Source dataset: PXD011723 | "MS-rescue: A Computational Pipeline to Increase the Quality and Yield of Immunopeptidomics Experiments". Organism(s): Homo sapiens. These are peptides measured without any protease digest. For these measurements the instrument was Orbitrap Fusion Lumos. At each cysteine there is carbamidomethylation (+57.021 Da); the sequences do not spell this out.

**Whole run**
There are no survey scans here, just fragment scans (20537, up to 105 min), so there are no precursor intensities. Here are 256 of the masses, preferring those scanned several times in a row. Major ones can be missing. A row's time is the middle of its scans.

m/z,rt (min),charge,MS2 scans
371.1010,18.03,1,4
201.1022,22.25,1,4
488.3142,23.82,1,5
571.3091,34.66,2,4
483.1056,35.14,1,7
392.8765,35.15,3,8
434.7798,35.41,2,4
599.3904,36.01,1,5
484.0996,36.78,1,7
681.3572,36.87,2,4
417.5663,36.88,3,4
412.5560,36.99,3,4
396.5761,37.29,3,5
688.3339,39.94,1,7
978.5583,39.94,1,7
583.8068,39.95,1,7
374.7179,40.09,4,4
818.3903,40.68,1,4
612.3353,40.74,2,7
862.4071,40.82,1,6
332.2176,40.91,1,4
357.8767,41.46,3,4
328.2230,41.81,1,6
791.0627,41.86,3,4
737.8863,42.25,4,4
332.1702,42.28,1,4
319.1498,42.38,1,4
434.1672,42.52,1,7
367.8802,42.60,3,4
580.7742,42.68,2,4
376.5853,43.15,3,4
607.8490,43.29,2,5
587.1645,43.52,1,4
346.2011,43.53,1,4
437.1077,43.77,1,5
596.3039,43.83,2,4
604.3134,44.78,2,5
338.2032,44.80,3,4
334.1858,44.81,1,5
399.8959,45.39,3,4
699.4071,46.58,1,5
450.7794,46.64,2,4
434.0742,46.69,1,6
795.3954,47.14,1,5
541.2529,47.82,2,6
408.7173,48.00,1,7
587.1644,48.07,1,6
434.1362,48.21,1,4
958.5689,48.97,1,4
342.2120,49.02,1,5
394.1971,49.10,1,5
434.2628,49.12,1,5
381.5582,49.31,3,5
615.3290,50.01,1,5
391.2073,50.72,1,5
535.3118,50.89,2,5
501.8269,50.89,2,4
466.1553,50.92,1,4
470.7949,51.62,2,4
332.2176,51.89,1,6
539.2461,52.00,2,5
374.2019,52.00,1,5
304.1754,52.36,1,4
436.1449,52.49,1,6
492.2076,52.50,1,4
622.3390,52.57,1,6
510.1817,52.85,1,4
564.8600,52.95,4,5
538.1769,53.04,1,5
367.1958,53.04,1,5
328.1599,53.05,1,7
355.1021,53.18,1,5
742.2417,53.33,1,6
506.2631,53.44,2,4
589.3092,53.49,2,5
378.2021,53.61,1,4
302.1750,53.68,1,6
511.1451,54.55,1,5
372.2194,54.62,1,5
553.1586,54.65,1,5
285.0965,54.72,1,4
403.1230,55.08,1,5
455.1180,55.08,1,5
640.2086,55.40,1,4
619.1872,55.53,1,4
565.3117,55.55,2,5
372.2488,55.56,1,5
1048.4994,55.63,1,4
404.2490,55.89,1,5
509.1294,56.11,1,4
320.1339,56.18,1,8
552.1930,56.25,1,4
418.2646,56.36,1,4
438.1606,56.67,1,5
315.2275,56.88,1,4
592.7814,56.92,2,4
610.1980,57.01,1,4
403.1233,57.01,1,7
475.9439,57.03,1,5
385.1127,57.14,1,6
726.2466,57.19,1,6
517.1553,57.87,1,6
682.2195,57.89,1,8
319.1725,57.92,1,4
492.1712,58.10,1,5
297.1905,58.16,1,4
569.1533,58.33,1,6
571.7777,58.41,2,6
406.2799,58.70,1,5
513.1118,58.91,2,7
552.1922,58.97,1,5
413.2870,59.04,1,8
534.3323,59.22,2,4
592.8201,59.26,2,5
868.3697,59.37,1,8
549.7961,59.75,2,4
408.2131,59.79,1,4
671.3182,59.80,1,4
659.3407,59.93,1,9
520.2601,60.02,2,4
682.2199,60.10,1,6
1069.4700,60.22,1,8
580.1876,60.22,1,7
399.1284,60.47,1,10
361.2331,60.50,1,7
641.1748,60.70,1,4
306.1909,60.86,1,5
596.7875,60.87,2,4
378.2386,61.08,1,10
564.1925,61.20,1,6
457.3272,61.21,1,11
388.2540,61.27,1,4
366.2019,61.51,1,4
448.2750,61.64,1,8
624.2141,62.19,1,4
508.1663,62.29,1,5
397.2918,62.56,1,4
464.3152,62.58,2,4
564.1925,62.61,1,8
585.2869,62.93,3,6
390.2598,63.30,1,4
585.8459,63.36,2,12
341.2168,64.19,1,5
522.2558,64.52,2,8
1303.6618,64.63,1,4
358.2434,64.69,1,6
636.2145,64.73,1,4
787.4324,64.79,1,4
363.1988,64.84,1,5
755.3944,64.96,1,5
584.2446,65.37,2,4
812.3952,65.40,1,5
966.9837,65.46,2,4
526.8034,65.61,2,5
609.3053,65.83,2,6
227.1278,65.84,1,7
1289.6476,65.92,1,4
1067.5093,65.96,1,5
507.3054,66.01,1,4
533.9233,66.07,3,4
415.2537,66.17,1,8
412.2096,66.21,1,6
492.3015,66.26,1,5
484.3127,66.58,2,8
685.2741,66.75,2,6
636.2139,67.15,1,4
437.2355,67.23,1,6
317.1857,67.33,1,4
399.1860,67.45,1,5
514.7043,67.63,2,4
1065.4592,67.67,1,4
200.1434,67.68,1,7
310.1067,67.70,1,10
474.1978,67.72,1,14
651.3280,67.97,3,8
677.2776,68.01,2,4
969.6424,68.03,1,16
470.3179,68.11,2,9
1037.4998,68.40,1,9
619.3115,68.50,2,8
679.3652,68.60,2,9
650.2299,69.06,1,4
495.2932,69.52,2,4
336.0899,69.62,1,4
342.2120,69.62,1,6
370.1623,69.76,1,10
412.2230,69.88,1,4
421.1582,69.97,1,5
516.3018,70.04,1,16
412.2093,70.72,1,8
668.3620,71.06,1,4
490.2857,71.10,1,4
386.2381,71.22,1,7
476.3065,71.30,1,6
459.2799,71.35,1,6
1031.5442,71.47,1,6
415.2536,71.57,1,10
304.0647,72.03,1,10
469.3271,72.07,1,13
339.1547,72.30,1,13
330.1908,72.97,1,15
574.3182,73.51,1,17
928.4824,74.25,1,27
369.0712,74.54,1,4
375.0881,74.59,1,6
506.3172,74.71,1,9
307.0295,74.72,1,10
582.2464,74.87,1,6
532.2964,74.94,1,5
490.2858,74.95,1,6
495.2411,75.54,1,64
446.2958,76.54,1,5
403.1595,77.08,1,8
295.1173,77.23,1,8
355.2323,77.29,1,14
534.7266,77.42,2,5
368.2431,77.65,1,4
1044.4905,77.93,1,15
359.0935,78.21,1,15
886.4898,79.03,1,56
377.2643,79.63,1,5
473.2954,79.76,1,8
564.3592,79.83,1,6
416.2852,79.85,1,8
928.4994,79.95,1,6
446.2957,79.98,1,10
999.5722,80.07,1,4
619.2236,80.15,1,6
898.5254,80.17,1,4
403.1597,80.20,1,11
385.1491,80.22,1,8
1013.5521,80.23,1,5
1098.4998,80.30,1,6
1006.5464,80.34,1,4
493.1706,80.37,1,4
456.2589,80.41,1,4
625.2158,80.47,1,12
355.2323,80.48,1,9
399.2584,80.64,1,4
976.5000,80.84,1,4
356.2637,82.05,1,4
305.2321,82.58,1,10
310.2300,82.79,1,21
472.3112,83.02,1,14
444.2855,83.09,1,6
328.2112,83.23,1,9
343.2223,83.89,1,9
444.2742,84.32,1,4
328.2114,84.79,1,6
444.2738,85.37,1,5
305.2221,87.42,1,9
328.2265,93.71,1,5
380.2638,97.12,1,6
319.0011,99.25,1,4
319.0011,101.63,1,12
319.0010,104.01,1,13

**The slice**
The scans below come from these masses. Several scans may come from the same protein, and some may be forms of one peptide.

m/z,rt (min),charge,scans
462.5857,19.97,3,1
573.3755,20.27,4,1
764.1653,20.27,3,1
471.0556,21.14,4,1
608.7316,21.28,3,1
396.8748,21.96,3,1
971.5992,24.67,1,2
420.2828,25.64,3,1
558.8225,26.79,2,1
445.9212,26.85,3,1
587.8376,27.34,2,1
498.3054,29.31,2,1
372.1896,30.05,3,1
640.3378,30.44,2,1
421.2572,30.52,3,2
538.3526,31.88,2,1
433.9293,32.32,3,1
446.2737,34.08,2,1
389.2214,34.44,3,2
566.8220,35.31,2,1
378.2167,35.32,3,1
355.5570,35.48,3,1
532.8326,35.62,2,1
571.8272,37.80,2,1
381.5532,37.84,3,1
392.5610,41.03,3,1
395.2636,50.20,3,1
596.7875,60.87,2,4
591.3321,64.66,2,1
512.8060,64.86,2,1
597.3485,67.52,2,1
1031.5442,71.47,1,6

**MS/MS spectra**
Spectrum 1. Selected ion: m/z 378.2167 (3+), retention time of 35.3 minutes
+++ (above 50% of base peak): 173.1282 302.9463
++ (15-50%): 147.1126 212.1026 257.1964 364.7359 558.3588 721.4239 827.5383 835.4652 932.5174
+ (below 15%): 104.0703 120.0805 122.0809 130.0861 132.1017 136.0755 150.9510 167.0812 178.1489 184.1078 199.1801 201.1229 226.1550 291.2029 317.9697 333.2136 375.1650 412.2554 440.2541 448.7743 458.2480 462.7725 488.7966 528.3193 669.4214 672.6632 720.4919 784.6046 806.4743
First choice: SLPNYPKSVK
Est. probability: 0.99
Identified fragments:
130.0861: y1-NH3
136.0755: Y immonium
147.1126: y1
173.1282: a2
184.1078: int PN-CO
201.1229: b2
212.1026: int PN
226.1550: int PK
333.2136: y3
375.1650: int PNY
412.2554: int PKSV
458.2480: y8-NH3²⁺
558.3588: y5
721.4239: y6
835.4652: y7
932.5174: y8

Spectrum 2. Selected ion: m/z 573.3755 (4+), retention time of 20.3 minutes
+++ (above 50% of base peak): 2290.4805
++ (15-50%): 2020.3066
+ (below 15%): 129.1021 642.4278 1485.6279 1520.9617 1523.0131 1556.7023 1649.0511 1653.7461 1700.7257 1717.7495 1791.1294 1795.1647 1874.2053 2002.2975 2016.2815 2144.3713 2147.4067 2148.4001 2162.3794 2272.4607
First choice: AAKPKSGKPKVTKAKKAAPKKK
Est. probability: 0.85
Other possibilities: another sequence or form - 0.15
Identified fragments:
129.1021: y1-H2O
642.4278: y6
1520.9617: b15
1523.0131: y14
1649.0511: b16
1791.1294: b18
1795.1647: y17
2002.2975: y19-H2O
2016.2815: b20
2020.3066: y19
2144.3713: b21
2148.4001: y20
2290.4805: parent

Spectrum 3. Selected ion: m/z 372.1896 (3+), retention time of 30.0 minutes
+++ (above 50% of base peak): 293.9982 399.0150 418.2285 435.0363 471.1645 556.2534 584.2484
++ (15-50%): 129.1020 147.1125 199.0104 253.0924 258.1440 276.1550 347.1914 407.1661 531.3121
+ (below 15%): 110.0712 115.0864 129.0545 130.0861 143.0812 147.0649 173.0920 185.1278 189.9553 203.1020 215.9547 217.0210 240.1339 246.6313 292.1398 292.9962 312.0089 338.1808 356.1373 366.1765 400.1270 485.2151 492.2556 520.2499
First choice: AM(+15.99)HDIIAAEK
Est. probability: 0.99
Identified fragments:
110.0712: H immonium
115.0864: int AA-CO
129.1020: y1-H2O
130.0861: y1-NH3
143.0812: int AA
147.1125: y1
185.1278: int IA
253.0924: int HD
258.1440: y2-H2O
276.1550: y2
292.1398: b3-CH4SO
347.1914: y3
356.1373: b3
366.1765: int HDI
400.1270: int M(+15.99)HD
407.1661: b4-CH4SO
418.2285: y4
471.1645: b4
520.2499: b5-CH4SO
531.3121: y5
556.2534: a5
584.2484: b5

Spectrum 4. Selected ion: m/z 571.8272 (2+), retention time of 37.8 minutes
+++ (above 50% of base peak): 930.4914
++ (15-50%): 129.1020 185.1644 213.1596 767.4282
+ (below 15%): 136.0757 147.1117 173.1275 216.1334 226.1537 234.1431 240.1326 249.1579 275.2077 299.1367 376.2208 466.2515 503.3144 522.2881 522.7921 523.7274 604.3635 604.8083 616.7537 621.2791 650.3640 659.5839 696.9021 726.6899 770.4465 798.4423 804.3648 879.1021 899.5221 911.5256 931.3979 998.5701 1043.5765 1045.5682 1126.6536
First choice: VLYYTVEKK
Est. probability: 0.99
Identified fragments:
129.1020: y1-H2O
136.0757: Y immonium
147.1117: y1
185.1644: a2
213.1596: b2
275.2077: y2
376.2208: b3
503.3144: y4
522.2881: y8²⁺
604.3635: y5
767.4282: y6
930.4914: y7
1043.5765: y8

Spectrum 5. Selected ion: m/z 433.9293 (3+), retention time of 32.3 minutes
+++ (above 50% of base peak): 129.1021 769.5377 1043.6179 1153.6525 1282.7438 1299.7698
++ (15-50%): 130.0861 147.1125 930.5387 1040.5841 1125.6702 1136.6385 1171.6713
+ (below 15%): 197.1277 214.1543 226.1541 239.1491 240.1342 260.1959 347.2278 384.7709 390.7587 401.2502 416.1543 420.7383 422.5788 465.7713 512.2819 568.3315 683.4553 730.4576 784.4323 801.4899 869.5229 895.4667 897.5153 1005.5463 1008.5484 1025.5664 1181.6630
First choice: KQLEANRLSLK
Est. probability: 0.99
Identified fragments:
129.1021: y1-H2O
130.0861: y1-NH3
147.1125: y1
239.1491: b2-H2O
240.1342: b2-NH3
260.1959: y2
347.2278: y3
401.2502: y7²⁺
420.7383: b7²⁺
465.7713: y8²⁺
512.2819: b9-NH3²⁺
568.3315: b10-H2O²⁺
730.4576: y6
801.4899: y7
930.5387: y8
1040.5841: b9
1043.6179: y9
1136.6385: b10-NH3
1171.6713: y10
1299.7698: parent

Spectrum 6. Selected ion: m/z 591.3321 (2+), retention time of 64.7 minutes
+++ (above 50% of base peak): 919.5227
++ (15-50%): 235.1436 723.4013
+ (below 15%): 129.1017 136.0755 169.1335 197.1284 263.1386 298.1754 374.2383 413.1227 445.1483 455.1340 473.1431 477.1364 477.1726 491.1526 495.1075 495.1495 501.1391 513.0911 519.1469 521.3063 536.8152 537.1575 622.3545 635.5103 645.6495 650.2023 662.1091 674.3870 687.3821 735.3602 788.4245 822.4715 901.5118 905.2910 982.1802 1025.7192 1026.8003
First choice: YVPVTTFKNL
Est. probability: 0.99
Identified fragments:
136.0755: Y immonium
169.1335: int VP-CO
197.1284: int VP
235.1436: a2
263.1386: b2
298.1754: int PVT
374.2383: y3
521.3063: y4
622.3545: y5
674.3870: int PVTTFK
723.4013: y6
822.4715: y7
901.5118: y8-H2O
919.5227: y8

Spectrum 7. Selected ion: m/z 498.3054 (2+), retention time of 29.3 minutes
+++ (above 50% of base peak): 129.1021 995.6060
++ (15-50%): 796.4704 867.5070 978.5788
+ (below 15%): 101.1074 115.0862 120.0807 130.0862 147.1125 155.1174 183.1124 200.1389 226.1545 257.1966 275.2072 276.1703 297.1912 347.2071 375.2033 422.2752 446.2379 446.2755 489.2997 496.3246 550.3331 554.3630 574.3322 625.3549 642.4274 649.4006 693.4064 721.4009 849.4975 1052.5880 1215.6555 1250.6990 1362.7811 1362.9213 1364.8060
First choice: KAFVGAFKK
Est. probability: 0.99
Identified fragments:
101.1074: a1
120.0807: F immonium
129.1021: y1-H2O
130.0862: y1-NH3
147.1125: y1
183.1124: b2-NH3
200.1389: b2
257.1966: y2-H2O
275.2072: y2
347.2071: b3
375.2033: int AFVG
422.2752: y3
446.2755: b4
489.2997: parent-H2O²⁺
550.3331: y5
574.3322: b6
649.4006: y6
693.4064: a7
721.4009: b7
796.4704: y7
849.4975: b8
867.5070: y8
995.6060: parent

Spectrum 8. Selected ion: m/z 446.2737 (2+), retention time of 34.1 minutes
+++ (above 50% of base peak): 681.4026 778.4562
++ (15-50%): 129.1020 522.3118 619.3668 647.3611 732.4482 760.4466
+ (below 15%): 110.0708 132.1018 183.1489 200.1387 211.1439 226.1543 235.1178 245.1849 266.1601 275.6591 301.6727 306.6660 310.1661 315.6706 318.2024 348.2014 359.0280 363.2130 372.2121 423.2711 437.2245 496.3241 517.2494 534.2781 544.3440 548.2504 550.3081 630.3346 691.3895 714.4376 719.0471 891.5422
First choice: LPHKGNIL
Est. probability: 0.95
Identified fragments:
110.0708: H immonium
132.1018: y1
183.1489: a2
211.1439: b2
235.1178: int PH
245.1849: y2
266.1601: int HK
315.6706: b6-NH3²⁺
348.2014: b3
363.2130: int PHK
372.2121: b7-NH3²⁺
437.2245: int HKGN
534.2781: int PHKGN
544.3440: y5
619.3668: a6
630.3346: b6-NH3
647.3611: b6
681.4026: y6
732.4482: a7
760.4466: b7
778.4562: y7
891.5422: parent

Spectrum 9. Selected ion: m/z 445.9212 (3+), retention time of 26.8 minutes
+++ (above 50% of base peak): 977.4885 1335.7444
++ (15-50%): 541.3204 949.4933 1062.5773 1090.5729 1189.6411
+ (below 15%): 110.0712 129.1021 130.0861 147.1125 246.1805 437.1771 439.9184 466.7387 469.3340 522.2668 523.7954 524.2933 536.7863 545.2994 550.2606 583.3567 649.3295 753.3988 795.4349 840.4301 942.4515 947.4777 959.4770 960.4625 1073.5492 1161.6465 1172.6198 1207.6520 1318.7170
First choice: RLRDPDSHIVK
Est. probability: 0.99
Identified fragments:
110.0712: H immonium
129.1021: y1-H2O
130.0861: y1-NH3
147.1125: y1
246.1805: y2
437.1771: int PDSH
439.9184: parent-H2O³⁺
524.2933: b4-NH3
536.7863: b9-H2O²⁺
541.3204: b4
550.2606: int PDSHI
583.3567: y5
649.3295: int PDSHIV
753.3988: b6
795.4349: y7
840.4301: b7
949.4933: a8
959.4770: b8-H2O
960.4625: b8-NH3
977.4885: b8
1062.5773: a9
1073.5492: b9-NH3
1090.5729: b9
1161.6465: a10
1172.6198: b10-NH3
1189.6411: b10
1335.7444: parent

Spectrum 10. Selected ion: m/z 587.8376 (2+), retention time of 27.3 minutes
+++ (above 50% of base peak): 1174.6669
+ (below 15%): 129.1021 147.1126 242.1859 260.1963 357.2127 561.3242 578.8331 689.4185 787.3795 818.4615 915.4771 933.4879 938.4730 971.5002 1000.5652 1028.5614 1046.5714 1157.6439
First choice: KIDEKTAELK
Est. probability: 0.99
Identified fragments:
129.1021: y1-H2O
147.1126: y1
242.1859: b2
260.1963: y2
357.2127: b3
561.3242: y5
578.8331: parent-H2O²⁺
689.4185: y6
818.4615: y7
915.4771: b8
933.4879: y8
1000.5652: a9
1028.5614: b9
1046.5714: y9
1174.6669: parent

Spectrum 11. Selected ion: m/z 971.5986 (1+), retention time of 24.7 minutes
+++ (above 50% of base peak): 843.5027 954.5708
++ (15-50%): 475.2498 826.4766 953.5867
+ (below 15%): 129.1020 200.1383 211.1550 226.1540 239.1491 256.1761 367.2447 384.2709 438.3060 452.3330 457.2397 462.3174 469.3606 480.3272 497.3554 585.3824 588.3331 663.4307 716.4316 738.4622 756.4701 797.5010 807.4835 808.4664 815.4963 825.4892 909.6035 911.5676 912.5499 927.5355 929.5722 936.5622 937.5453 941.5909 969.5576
First choice: RVKLPSGSK
Est. probability: 0.99
Identified fragments:
129.1020: y1-H2O
256.1761: b2
384.2709: b3
438.3060: int VKLP
457.2397: y5-H2O
469.3606: a4
475.2498: y5
480.3272: b4-NH3
497.3554: b4
588.3331: y6
663.4307: b6-H2O
716.4316: y7
738.4622: b7
797.5010: a8
807.4835: b8-H2O
808.4664: b8-NH3
815.4963: y8
825.4892: b8
953.5867: parent-H2O
954.5708: parent-NH3

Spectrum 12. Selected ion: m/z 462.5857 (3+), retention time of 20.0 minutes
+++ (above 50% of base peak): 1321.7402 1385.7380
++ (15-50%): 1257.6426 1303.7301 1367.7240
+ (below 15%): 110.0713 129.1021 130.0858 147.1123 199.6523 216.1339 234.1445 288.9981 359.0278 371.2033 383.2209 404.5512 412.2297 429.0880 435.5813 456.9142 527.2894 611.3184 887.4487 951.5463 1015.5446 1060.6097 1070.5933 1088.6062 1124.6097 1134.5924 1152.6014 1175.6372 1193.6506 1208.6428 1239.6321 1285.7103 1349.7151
First choice: RIRM(+15.99)ANEKHSK
Est. probability: 0.90
Identified fragments:
110.0713: H immonium
129.1021: y1-H2O
130.0858: y1-NH3
147.1123: y1
216.1339: y2-H2O
234.1445: y2
371.2033: y3
611.3184: y5-NH3
887.4487: b7
951.5463: b8-CH4SO
1015.5446: b8
1088.6062: b9-CH4SO
1124.6097: a9
1134.5924: b9-H2O
1152.6014: b9
1175.6372: b10-CH4SO
1239.6321: b10
1385.7380: parent

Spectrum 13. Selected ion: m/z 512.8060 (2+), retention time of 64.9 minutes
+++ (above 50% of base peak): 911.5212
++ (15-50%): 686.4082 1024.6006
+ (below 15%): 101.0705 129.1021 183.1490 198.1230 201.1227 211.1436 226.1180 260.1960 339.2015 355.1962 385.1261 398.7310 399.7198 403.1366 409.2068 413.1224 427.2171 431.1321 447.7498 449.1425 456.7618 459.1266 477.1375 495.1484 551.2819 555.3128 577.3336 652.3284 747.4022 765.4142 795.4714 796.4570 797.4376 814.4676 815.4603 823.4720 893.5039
First choice: IPQPDLTKL
Est. probability: 0.99
Identified fragments:
101.0705: Q immonium
183.1490: a2
198.1230: int PQ-CO
211.1436: b2
226.1180: int PQ
260.1960: y2
339.2015: b3
398.7310: y7-H2O²⁺
427.2171: int PDLT
447.7498: y8-NH3²⁺
551.2819: b5
555.3128: int PDLTK
652.3284: int PQPDLT
686.4082: y6
747.4022: b7-H2O
765.4142: b7
796.4570: y7-H2O
797.4376: y7-NH3
814.4676: y7
893.5039: b8
911.5212: y8
1024.6006: parent

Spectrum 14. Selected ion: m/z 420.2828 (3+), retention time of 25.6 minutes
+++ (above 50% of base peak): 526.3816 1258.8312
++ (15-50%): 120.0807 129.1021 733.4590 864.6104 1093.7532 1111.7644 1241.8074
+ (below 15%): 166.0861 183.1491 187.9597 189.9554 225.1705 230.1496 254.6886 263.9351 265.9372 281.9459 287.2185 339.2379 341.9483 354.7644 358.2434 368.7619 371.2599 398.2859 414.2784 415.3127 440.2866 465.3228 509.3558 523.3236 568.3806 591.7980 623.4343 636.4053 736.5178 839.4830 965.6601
First choice: RIKKPIKTKF
Est. probability: 0.99
Identified fragments:
120.0807: F immonium
166.0861: y1
230.1496: int KT
254.6886: b4-H2O²⁺
339.2379: int KPI
358.2434: int KTK
368.7619: b6²⁺
398.2859: b3
414.2784: parent-H2O³⁺
440.2866: int PIKT
509.3558: b4-NH3
523.3236: y4
526.3816: b4
568.3806: int PIKTK
623.4343: b5
636.4053: y5
733.4590: y6
736.5178: b6
864.6104: b7
965.6601: b8
1093.7532: b9
1258.8312: parent

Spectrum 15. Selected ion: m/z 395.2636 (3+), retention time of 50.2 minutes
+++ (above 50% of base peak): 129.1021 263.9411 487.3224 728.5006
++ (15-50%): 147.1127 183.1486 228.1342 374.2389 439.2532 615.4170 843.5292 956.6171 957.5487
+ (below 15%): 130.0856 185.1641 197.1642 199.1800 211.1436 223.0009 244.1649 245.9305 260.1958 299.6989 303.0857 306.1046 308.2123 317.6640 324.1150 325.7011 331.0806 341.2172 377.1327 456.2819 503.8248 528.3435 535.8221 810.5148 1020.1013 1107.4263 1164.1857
First choice: KVLDLKINLK
Est. probability: 0.99
Identified fragments:
129.1021: y1-H2O
130.0856: y1-NH3
147.1127: y1
211.1436: b2-NH3
228.1342: int IN
244.1649: y4²⁺
260.1958: y2
299.6989: y5-NH3²⁺
308.2123: y5²⁺
341.2172: int INL
374.2389: y3
439.2532: b4-NH3
456.2819: b4
487.3224: y4
528.3435: y9²⁺
615.4170: y5
728.5006: y6
843.5292: y7
956.6171: y8

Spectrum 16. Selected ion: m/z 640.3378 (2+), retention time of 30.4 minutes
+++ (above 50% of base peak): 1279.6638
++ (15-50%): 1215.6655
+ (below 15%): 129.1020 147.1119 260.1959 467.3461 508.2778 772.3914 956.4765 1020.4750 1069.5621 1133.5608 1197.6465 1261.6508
First choice: RTLTGQDTM(+15.99)LK
Est. probability: 0.90
Identified fragments:
129.1020: y1-H2O
147.1119: y1
260.1959: y2
508.2778: y4
772.3914: b7
956.4765: b9-CH4SO
1020.4750: b9
1069.5621: b10-CH4SO
1133.5608: b10
1279.6638: parent

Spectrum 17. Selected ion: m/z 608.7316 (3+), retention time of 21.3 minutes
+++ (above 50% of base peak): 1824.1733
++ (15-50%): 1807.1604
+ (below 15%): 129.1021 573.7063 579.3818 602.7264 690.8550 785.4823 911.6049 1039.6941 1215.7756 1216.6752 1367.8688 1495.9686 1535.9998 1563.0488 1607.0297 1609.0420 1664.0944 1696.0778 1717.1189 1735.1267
First choice: KSIKKTPKKVKKPATAA
Est. probability: 0.99
Identified fragments:
602.7264: parent-H2O³⁺
785.4823: y8
911.6049: b8
1039.6941: b9
1367.8688: y13
1495.9686: y14
1563.0488: b14
1609.0420: y15
1664.0944: b15
1696.0778: y16
1717.1189: b16-H2O
1735.1267: b16
1824.1733: parent

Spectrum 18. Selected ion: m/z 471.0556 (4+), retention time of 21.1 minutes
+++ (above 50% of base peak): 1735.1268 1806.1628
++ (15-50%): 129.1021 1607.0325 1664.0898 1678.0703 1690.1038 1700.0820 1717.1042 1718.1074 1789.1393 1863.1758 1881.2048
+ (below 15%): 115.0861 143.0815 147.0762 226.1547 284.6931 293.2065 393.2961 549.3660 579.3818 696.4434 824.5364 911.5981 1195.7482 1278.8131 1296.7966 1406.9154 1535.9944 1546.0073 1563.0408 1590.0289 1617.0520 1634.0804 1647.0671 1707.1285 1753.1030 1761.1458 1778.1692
Relative to scan 17, the neutral mass is about 57.02 Da heavier. The peaks in common include scan 17's b8, b14, b15 and b16. Shifted by that mass: that scan's y16 to 1753.1030 (y17 here).
First choice: KSIKKTPKKVKKPATAAG
Est. probability: 0.90
Identified fragments:
115.0861: int AA-CO
143.0815: int AA
147.0762: y2
226.1547: int PK
284.6931: b5-NH3²⁺
293.2065: b5²⁺
824.5364: y16-H2O²⁺
911.5981: b8
1195.7482: y12
1296.7966: y13
1546.0073: b14-NH3
1563.0408: b14
1647.0671: b15-NH3
1664.0898: b15
1707.1285: a16
1717.1042: b16-H2O
1718.1074: b16-NH3
1735.1268: b16
1753.1030: y17
1778.1692: a17
1789.1393: b17-NH3
1806.1628: b17
1881.2048: parent

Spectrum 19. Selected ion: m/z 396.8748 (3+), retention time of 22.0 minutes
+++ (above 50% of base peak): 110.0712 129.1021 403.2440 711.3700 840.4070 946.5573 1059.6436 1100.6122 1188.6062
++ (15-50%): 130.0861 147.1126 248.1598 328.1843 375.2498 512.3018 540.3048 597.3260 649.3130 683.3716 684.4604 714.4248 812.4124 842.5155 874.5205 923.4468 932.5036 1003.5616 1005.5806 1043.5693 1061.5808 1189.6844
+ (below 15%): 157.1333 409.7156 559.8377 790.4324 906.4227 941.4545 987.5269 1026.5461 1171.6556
First choice: RVFHGNETTK
Est. probability: 0.99
Identified fragments:
110.0712: H immonium
129.1021: y1-H2O
130.0861: y1-NH3
147.1126: y1
248.1598: y2
375.2498: a3
403.2440: b3
540.3048: b4
597.3260: b5
649.3130: y6
683.3716: a6
711.3700: b6
812.4124: a7
840.4070: b7
923.4468: b8-H2O
941.4545: b8
1188.6062: parent

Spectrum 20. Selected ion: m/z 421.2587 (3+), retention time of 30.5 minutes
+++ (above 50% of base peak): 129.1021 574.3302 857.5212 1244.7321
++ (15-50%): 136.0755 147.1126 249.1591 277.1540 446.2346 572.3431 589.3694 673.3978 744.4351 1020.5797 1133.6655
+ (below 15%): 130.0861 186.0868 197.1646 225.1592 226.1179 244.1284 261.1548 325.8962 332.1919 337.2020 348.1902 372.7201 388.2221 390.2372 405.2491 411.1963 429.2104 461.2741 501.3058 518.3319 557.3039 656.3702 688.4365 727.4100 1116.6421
First choice: KLYLAVKNANK
Est. probability: 0.99
Identified fragments:
129.1021: y1-H2O
130.0861: y1-NH3
136.0755: Y immonium
147.1126: y1
186.0868: int NA
225.1592: b2-NH3
244.1284: y2-NH3
249.1591: int LY-CO
261.1548: y2
277.1540: int LY
332.1919: y3
337.2020: y6²⁺
348.1902: int YLA
372.7201: y7²⁺
388.2221: b3-NH3
390.2372: int LYL
405.2491: b3
429.2104: y4-NH3
446.2346: y4
461.2741: int LYLA
501.3058: b9²⁺
518.3319: b4
557.3039: y5-NH3
572.3431: b5-NH3
574.3302: y5
589.3694: b5
656.3702: y6-NH3
673.3978: y6
688.4365: b6
727.4100: y7-NH3
744.4351: y7
857.5212: y8
1020.5797: y9
1116.6421: y10-NH3
1133.6655: y10

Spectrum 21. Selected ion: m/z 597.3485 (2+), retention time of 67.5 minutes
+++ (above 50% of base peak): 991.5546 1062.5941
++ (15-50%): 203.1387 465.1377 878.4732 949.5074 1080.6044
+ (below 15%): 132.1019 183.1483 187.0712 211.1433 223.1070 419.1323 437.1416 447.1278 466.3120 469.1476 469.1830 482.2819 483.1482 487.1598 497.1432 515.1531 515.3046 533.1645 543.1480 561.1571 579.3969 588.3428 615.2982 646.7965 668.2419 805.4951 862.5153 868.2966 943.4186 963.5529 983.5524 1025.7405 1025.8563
First choice: LPVRLPEGEAL
Est. probability: 0.99
Identified fragments:
132.1019: y1
183.1483: a2
187.0712: int EG
203.1387: y2
211.1433: b2
466.3120: b4
579.3969: b5
588.3428: parent-H2O²⁺
615.2982: y6
805.4951: b7
862.5153: b8
983.5524: y9
991.5546: b9
1062.5941: b10
1080.6044: y10

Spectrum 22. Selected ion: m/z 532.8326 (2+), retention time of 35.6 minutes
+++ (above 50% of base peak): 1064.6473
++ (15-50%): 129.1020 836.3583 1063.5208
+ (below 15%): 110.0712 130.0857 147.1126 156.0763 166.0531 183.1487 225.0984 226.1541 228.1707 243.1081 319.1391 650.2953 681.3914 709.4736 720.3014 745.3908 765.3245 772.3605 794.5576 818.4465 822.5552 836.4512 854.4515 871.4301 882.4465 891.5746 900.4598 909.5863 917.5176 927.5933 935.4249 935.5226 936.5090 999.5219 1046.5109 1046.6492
First choice: RTLPKILSH
Est. probability: 0.90
Identified fragments:
110.0712: H immonium
156.0763: y1
225.0984: y2-H2O
243.1081: y2
709.4736: b6
794.5576: a7
822.5552: b7
891.5746: b8-H2O
909.5863: b8
Further peaks fit a co-eluting peptide: KVADM(+15.99)ALHY [z=2] - b2 228.1707, y2 319.1391, y5 650.2953, b7 745.3908, y6 765.3245, y7 836.3583, b8 882.4465, y8 935.4249

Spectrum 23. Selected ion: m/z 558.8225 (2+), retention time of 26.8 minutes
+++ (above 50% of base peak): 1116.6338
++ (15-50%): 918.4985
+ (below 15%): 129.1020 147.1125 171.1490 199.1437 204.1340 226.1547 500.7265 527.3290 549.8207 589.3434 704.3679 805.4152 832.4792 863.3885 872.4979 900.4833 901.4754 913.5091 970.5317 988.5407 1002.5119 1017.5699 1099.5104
First choice: VVITDRQTGK
Est. probability: 0.99
Identified fragments:
129.1020: y1-H2O
147.1125: y1
171.1490: a2
199.1437: b2
204.1340: y2
549.8207: parent-H2O²⁺
589.3434: y5
704.3679: y6
805.4152: y7
900.4833: y8-H2O
901.4754: y8-NH3
913.5091: b8
918.4985: y8
970.5317: b9
1017.5699: y9
1116.6338: parent

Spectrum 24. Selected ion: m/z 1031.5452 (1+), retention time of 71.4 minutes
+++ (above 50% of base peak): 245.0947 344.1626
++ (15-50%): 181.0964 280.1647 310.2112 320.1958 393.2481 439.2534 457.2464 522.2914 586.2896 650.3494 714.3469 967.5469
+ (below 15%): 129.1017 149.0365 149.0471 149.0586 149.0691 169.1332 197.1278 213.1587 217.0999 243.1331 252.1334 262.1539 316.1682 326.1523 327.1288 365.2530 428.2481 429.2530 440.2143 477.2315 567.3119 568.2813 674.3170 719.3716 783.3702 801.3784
First choice: M(+15.99)PVLEQSVL
Est. probability: 0.99
Identified fragments:
169.1332: int PV-CO
181.0964: b2-CH4SO
197.1278: int PV
213.1587: y2-H2O
217.0999: a2
243.1331: int LE
245.0947: b2
280.1647: b3-CH4SO
310.2112: int PVL
316.1682: a3
344.1626: b3
393.2481: b4-CH4SO
428.2481: y4-H2O
429.2530: a4
439.2534: int PVLE
457.2464: b4
522.2914: b5-CH4SO
567.3119: int PVLEQ
568.2813: b5-H2O
586.2896: b5
650.3494: b6-CH4SO
714.3469: b6
783.3702: b7-H2O
801.3784: b7
967.5469: parent-CH4SO

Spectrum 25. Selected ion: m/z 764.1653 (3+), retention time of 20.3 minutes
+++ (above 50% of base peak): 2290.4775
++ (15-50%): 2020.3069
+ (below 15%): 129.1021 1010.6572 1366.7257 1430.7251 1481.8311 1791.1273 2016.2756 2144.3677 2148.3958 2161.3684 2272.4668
The same neutral mass as scan 2, at another charge and at about the same time. The peaks in common include that scan's b18, b20, b21, y19 and y20.
First choice: AAKPKSGKPKVTKAKKAAPKKK
Est. probability: 0.55
Other possibilities: another sequence or form - 0.45
Identified fragments:
129.1021: y1-H2O
1010.6572: y19²⁺
1791.1273: b18
2016.2756: b20
2020.3069: y19
2144.3677: b21
2148.3958: y20
2290.4775: parent

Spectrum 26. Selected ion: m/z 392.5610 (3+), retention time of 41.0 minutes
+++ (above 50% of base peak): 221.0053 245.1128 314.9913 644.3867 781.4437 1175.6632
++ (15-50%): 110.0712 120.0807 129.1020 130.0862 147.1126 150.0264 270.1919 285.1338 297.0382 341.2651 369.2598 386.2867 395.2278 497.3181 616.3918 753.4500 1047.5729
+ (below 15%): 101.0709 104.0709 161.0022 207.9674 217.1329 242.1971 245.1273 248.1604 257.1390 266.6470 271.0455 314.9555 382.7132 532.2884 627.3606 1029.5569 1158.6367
First choice: RLVQFHFTK
Est. probability: 0.99
Identified fragments:
101.0709: Q immonium
110.0712: H immonium
120.0807: F immonium
129.1020: y1-H2O
130.0862: y1-NH3
147.1126: y1
242.1971: a2
248.1604: y2
257.1390: int FH-CO
266.6470: y4²⁺
270.1919: b2
285.1338: int FH
341.2651: a3
369.2598: b3
382.7132: b6-NH3²⁺
395.2278: y3
497.3181: b4
532.2884: y4
616.3918: a5
627.3606: b5-NH3
644.3867: b5
753.4500: a6
781.4437: b6
1029.5569: b8
1175.6632: parent

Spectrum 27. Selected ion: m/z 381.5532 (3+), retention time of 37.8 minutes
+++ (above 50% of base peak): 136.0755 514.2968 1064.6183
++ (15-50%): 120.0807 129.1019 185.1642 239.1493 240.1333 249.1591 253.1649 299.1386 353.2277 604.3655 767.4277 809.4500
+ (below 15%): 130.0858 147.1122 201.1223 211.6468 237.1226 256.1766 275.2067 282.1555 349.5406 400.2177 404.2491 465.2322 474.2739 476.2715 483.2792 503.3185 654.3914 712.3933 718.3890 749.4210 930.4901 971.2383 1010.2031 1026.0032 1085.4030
The same neutral mass as scan 4, at another charge and at about the same time. Shared peaks include scan 4's y1, y2, y4, y5, y6 and y7.
First choice: VLYYTVEKK
Est. probability: 0.99
Identified fragments:
129.1019: y1-H2O
130.0858: y1-NH3
136.0755: Y immonium
147.1122: y1
185.1642: a2
275.2067: y2
404.2491: y3
503.3185: y4
604.3655: y5
749.4210: y6-H2O
767.4277: y6
930.4901: y7

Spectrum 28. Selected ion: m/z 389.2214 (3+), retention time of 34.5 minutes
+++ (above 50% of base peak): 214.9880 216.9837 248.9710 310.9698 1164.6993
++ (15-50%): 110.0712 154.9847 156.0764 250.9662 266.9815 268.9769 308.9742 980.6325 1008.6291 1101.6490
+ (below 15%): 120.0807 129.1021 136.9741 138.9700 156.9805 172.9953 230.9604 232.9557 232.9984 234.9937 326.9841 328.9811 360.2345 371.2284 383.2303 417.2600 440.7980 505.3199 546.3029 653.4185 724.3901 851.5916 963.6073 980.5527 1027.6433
First choice: RLFEM(+15.99)LGRK
Est. probability: 0.90
Identified fragments:
120.0807: F immonium
129.1021: y1-H2O
360.2345: y3
417.2600: b3
546.3029: b4

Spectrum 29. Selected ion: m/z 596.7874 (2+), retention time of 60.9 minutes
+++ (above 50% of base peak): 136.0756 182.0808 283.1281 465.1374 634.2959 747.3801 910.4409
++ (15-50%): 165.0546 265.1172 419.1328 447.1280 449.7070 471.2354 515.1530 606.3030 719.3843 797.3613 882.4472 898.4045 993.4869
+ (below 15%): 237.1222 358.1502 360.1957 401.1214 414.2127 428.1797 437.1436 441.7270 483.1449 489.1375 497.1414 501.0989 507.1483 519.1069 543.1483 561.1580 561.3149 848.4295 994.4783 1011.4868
First choice: LYHGYIYTY
Est. probability: 0.99
Identified fragments:
136.0756: Y immonium
182.0808: y1
265.1172: y2-H2O
283.1281: y2
358.1502: int YHG
414.2127: b3
428.1797: y3-H2O
449.7070: y7-H2O²⁺
471.2354: b4
606.3030: a5
634.2959: b5
719.3843: a6
747.3801: b6
882.4472: a7
898.4045: y7-H2O
910.4409: b7
993.4869: b8-H2O
1011.4868: b8

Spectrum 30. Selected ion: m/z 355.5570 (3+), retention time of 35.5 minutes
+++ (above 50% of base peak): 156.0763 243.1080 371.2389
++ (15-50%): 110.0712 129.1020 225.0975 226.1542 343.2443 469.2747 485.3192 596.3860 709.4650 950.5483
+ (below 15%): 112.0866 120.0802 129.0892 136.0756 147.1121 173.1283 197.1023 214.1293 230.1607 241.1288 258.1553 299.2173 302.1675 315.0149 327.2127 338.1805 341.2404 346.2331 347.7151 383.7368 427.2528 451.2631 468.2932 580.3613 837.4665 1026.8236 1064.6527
Same neutral mass as scan 22, at another charge and at about the same time. Shared peaks include scan 22's b6, y1 and y2.
First choice: RTLPKILSH
Est. probability: 0.99
Identified fragments:
110.0712: H immonium
112.0866: R-NH3 immonium
156.0763: y1
225.0975: y2-H2O
226.1542: int PK
230.1607: a2
241.1288: b2-NH3
243.1080: y2
258.1553: b2
338.1805: y3-H2O
343.2443: a3
346.2331: b6-H2O²⁺
347.7151: y6²⁺
371.2389: b3
451.2631: b4-NH3
468.2932: b4
469.2747: y4
596.3860: b5
709.4650: b6
1064.6527: parent

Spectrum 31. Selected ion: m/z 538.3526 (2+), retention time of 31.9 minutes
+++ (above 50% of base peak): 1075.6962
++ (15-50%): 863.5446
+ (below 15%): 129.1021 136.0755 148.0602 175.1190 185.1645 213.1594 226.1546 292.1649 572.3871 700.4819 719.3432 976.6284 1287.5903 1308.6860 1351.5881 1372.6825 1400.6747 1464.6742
First choice: VLYKGVLKR
Est. probability: 0.99
Identified fragments:
136.0755: Y immonium
175.1190: y1
185.1645: a2
213.1594: b2
572.3871: y5
700.4819: y6
863.5446: y7
976.6284: y8
1075.6962: parent

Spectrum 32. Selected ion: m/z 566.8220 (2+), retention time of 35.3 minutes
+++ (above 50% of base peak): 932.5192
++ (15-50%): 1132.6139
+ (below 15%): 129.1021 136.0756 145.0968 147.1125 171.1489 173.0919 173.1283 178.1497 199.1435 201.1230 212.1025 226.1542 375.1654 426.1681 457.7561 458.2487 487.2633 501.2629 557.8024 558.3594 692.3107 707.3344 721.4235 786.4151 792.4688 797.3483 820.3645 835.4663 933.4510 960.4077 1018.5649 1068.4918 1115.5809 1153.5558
Same neutral mass as scan 1, in a different charge state and at about the same time. Recurring here: scan 1's b2, y1, y5, y6, y7 and y8.
First choice: SLPNYPKSVK
Est. probability: 0.99
Identified fragments:
129.1021: y1-H2O
136.0756: Y immonium
147.1125: y1
173.1283: a2
201.1230: b2
212.1025: int PN
226.1542: int PK
375.1654: int PNY
457.7561: y8-H2O²⁺
458.2487: y8-NH3²⁺
558.3594: y5
721.4235: y6
835.4663: y7
932.5192: y8

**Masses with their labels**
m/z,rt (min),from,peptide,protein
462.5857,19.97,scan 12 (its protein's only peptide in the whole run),RIRM(+15.99)ANEKHSK,SERP1 (or a close relative) (rests on one peptide)
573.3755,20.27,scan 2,AAKPKSGKPKVTKAKKAAPKKK,H1-3
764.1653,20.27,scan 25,AAKPKSGKPKVTKAKKAAPKKK (uncertain),"H1-3, if the peptide is right"
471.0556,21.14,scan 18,KSIKKTPKKVKKPATAAG,H1-3
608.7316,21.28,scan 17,KSIKKTPKKVKKPATAA,H1-3
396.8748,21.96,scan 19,RVFHGNETTK,CENPE
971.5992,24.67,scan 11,RVKLPSGSK,RPL8
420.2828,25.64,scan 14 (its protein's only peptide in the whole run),RIKKPIKTKF,FMNL3 (rests on one peptide)
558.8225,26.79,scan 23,VVITDRQTGK,RBM38 (or a close relative)
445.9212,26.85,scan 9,RLRDPDSHIVK,KIFBP
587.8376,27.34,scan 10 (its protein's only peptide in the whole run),KIDEKTAELK,NUF2 (rests on one peptide)
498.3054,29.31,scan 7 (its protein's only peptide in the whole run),KAFVGAFKK,NBEAL2 (rests on one peptide)
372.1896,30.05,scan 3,AM(+15.99)HDIIAAEK,PRKDC
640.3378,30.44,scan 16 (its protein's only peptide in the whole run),RTLTGQDTM(+15.99)LK,KCTD13 (rests on one peptide)
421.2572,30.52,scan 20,KLYLAVKNANK,ASPM
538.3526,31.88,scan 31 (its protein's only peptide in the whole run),VLYKGVLKR,NEPRO (rests on one peptide)
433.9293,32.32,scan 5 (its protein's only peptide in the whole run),KQLEANRLSLK,ZCCHC9 (rests on one peptide)
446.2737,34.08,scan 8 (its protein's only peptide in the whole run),LPHKGNIL,TMEM126A (rests on one peptide)
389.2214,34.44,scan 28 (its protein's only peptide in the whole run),RLFEM(+15.99)LGRK,WAS (rests on one peptide)
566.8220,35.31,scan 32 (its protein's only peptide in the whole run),SLPNYPKSVK,NSUN3 (rests on one peptide)
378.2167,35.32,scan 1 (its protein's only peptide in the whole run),SLPNYPKSVK,NSUN3 (rests on one peptide)
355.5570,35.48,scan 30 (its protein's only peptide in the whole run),RTLPKILSH,AGTPBP1 (rests on one peptide)
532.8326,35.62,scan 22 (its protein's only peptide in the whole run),RTLPKILSH,AGTPBP1 (rests on one peptide)
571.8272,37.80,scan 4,VLYYTVEKK,IP6K2
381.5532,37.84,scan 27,VLYYTVEKK,IP6K2
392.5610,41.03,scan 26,RLVQFHFTK,PTOV1
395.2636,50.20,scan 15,KVLDLKINLK,VPS13A
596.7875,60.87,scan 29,LYHGYIYTY,SH2D1A
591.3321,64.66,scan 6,YVPVTTFKNL,RPL31
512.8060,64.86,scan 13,IPQPDLTKL,PCBP2
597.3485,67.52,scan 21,LPVRLPEGEAL,KDM5A (or a close relative)
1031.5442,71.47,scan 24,M(+15.99)PVLEQSVL,KDM5A (or a close relative)

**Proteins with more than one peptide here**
- Scans 2, 17 and 18: 3 peptides of Histone H1.3 (H1-3, P16402). These scans cover residues 150-167 and 200-221 of its 221 residues. Scan 25 may belong here too.
- Scans 21 and 24: 2 peptides of Lysine-specific demethylase 5A (KDM5A, P29375). These scans cover residues 448-456 and 1236-1246 of its 1690 residues. Each could also come from a close relative.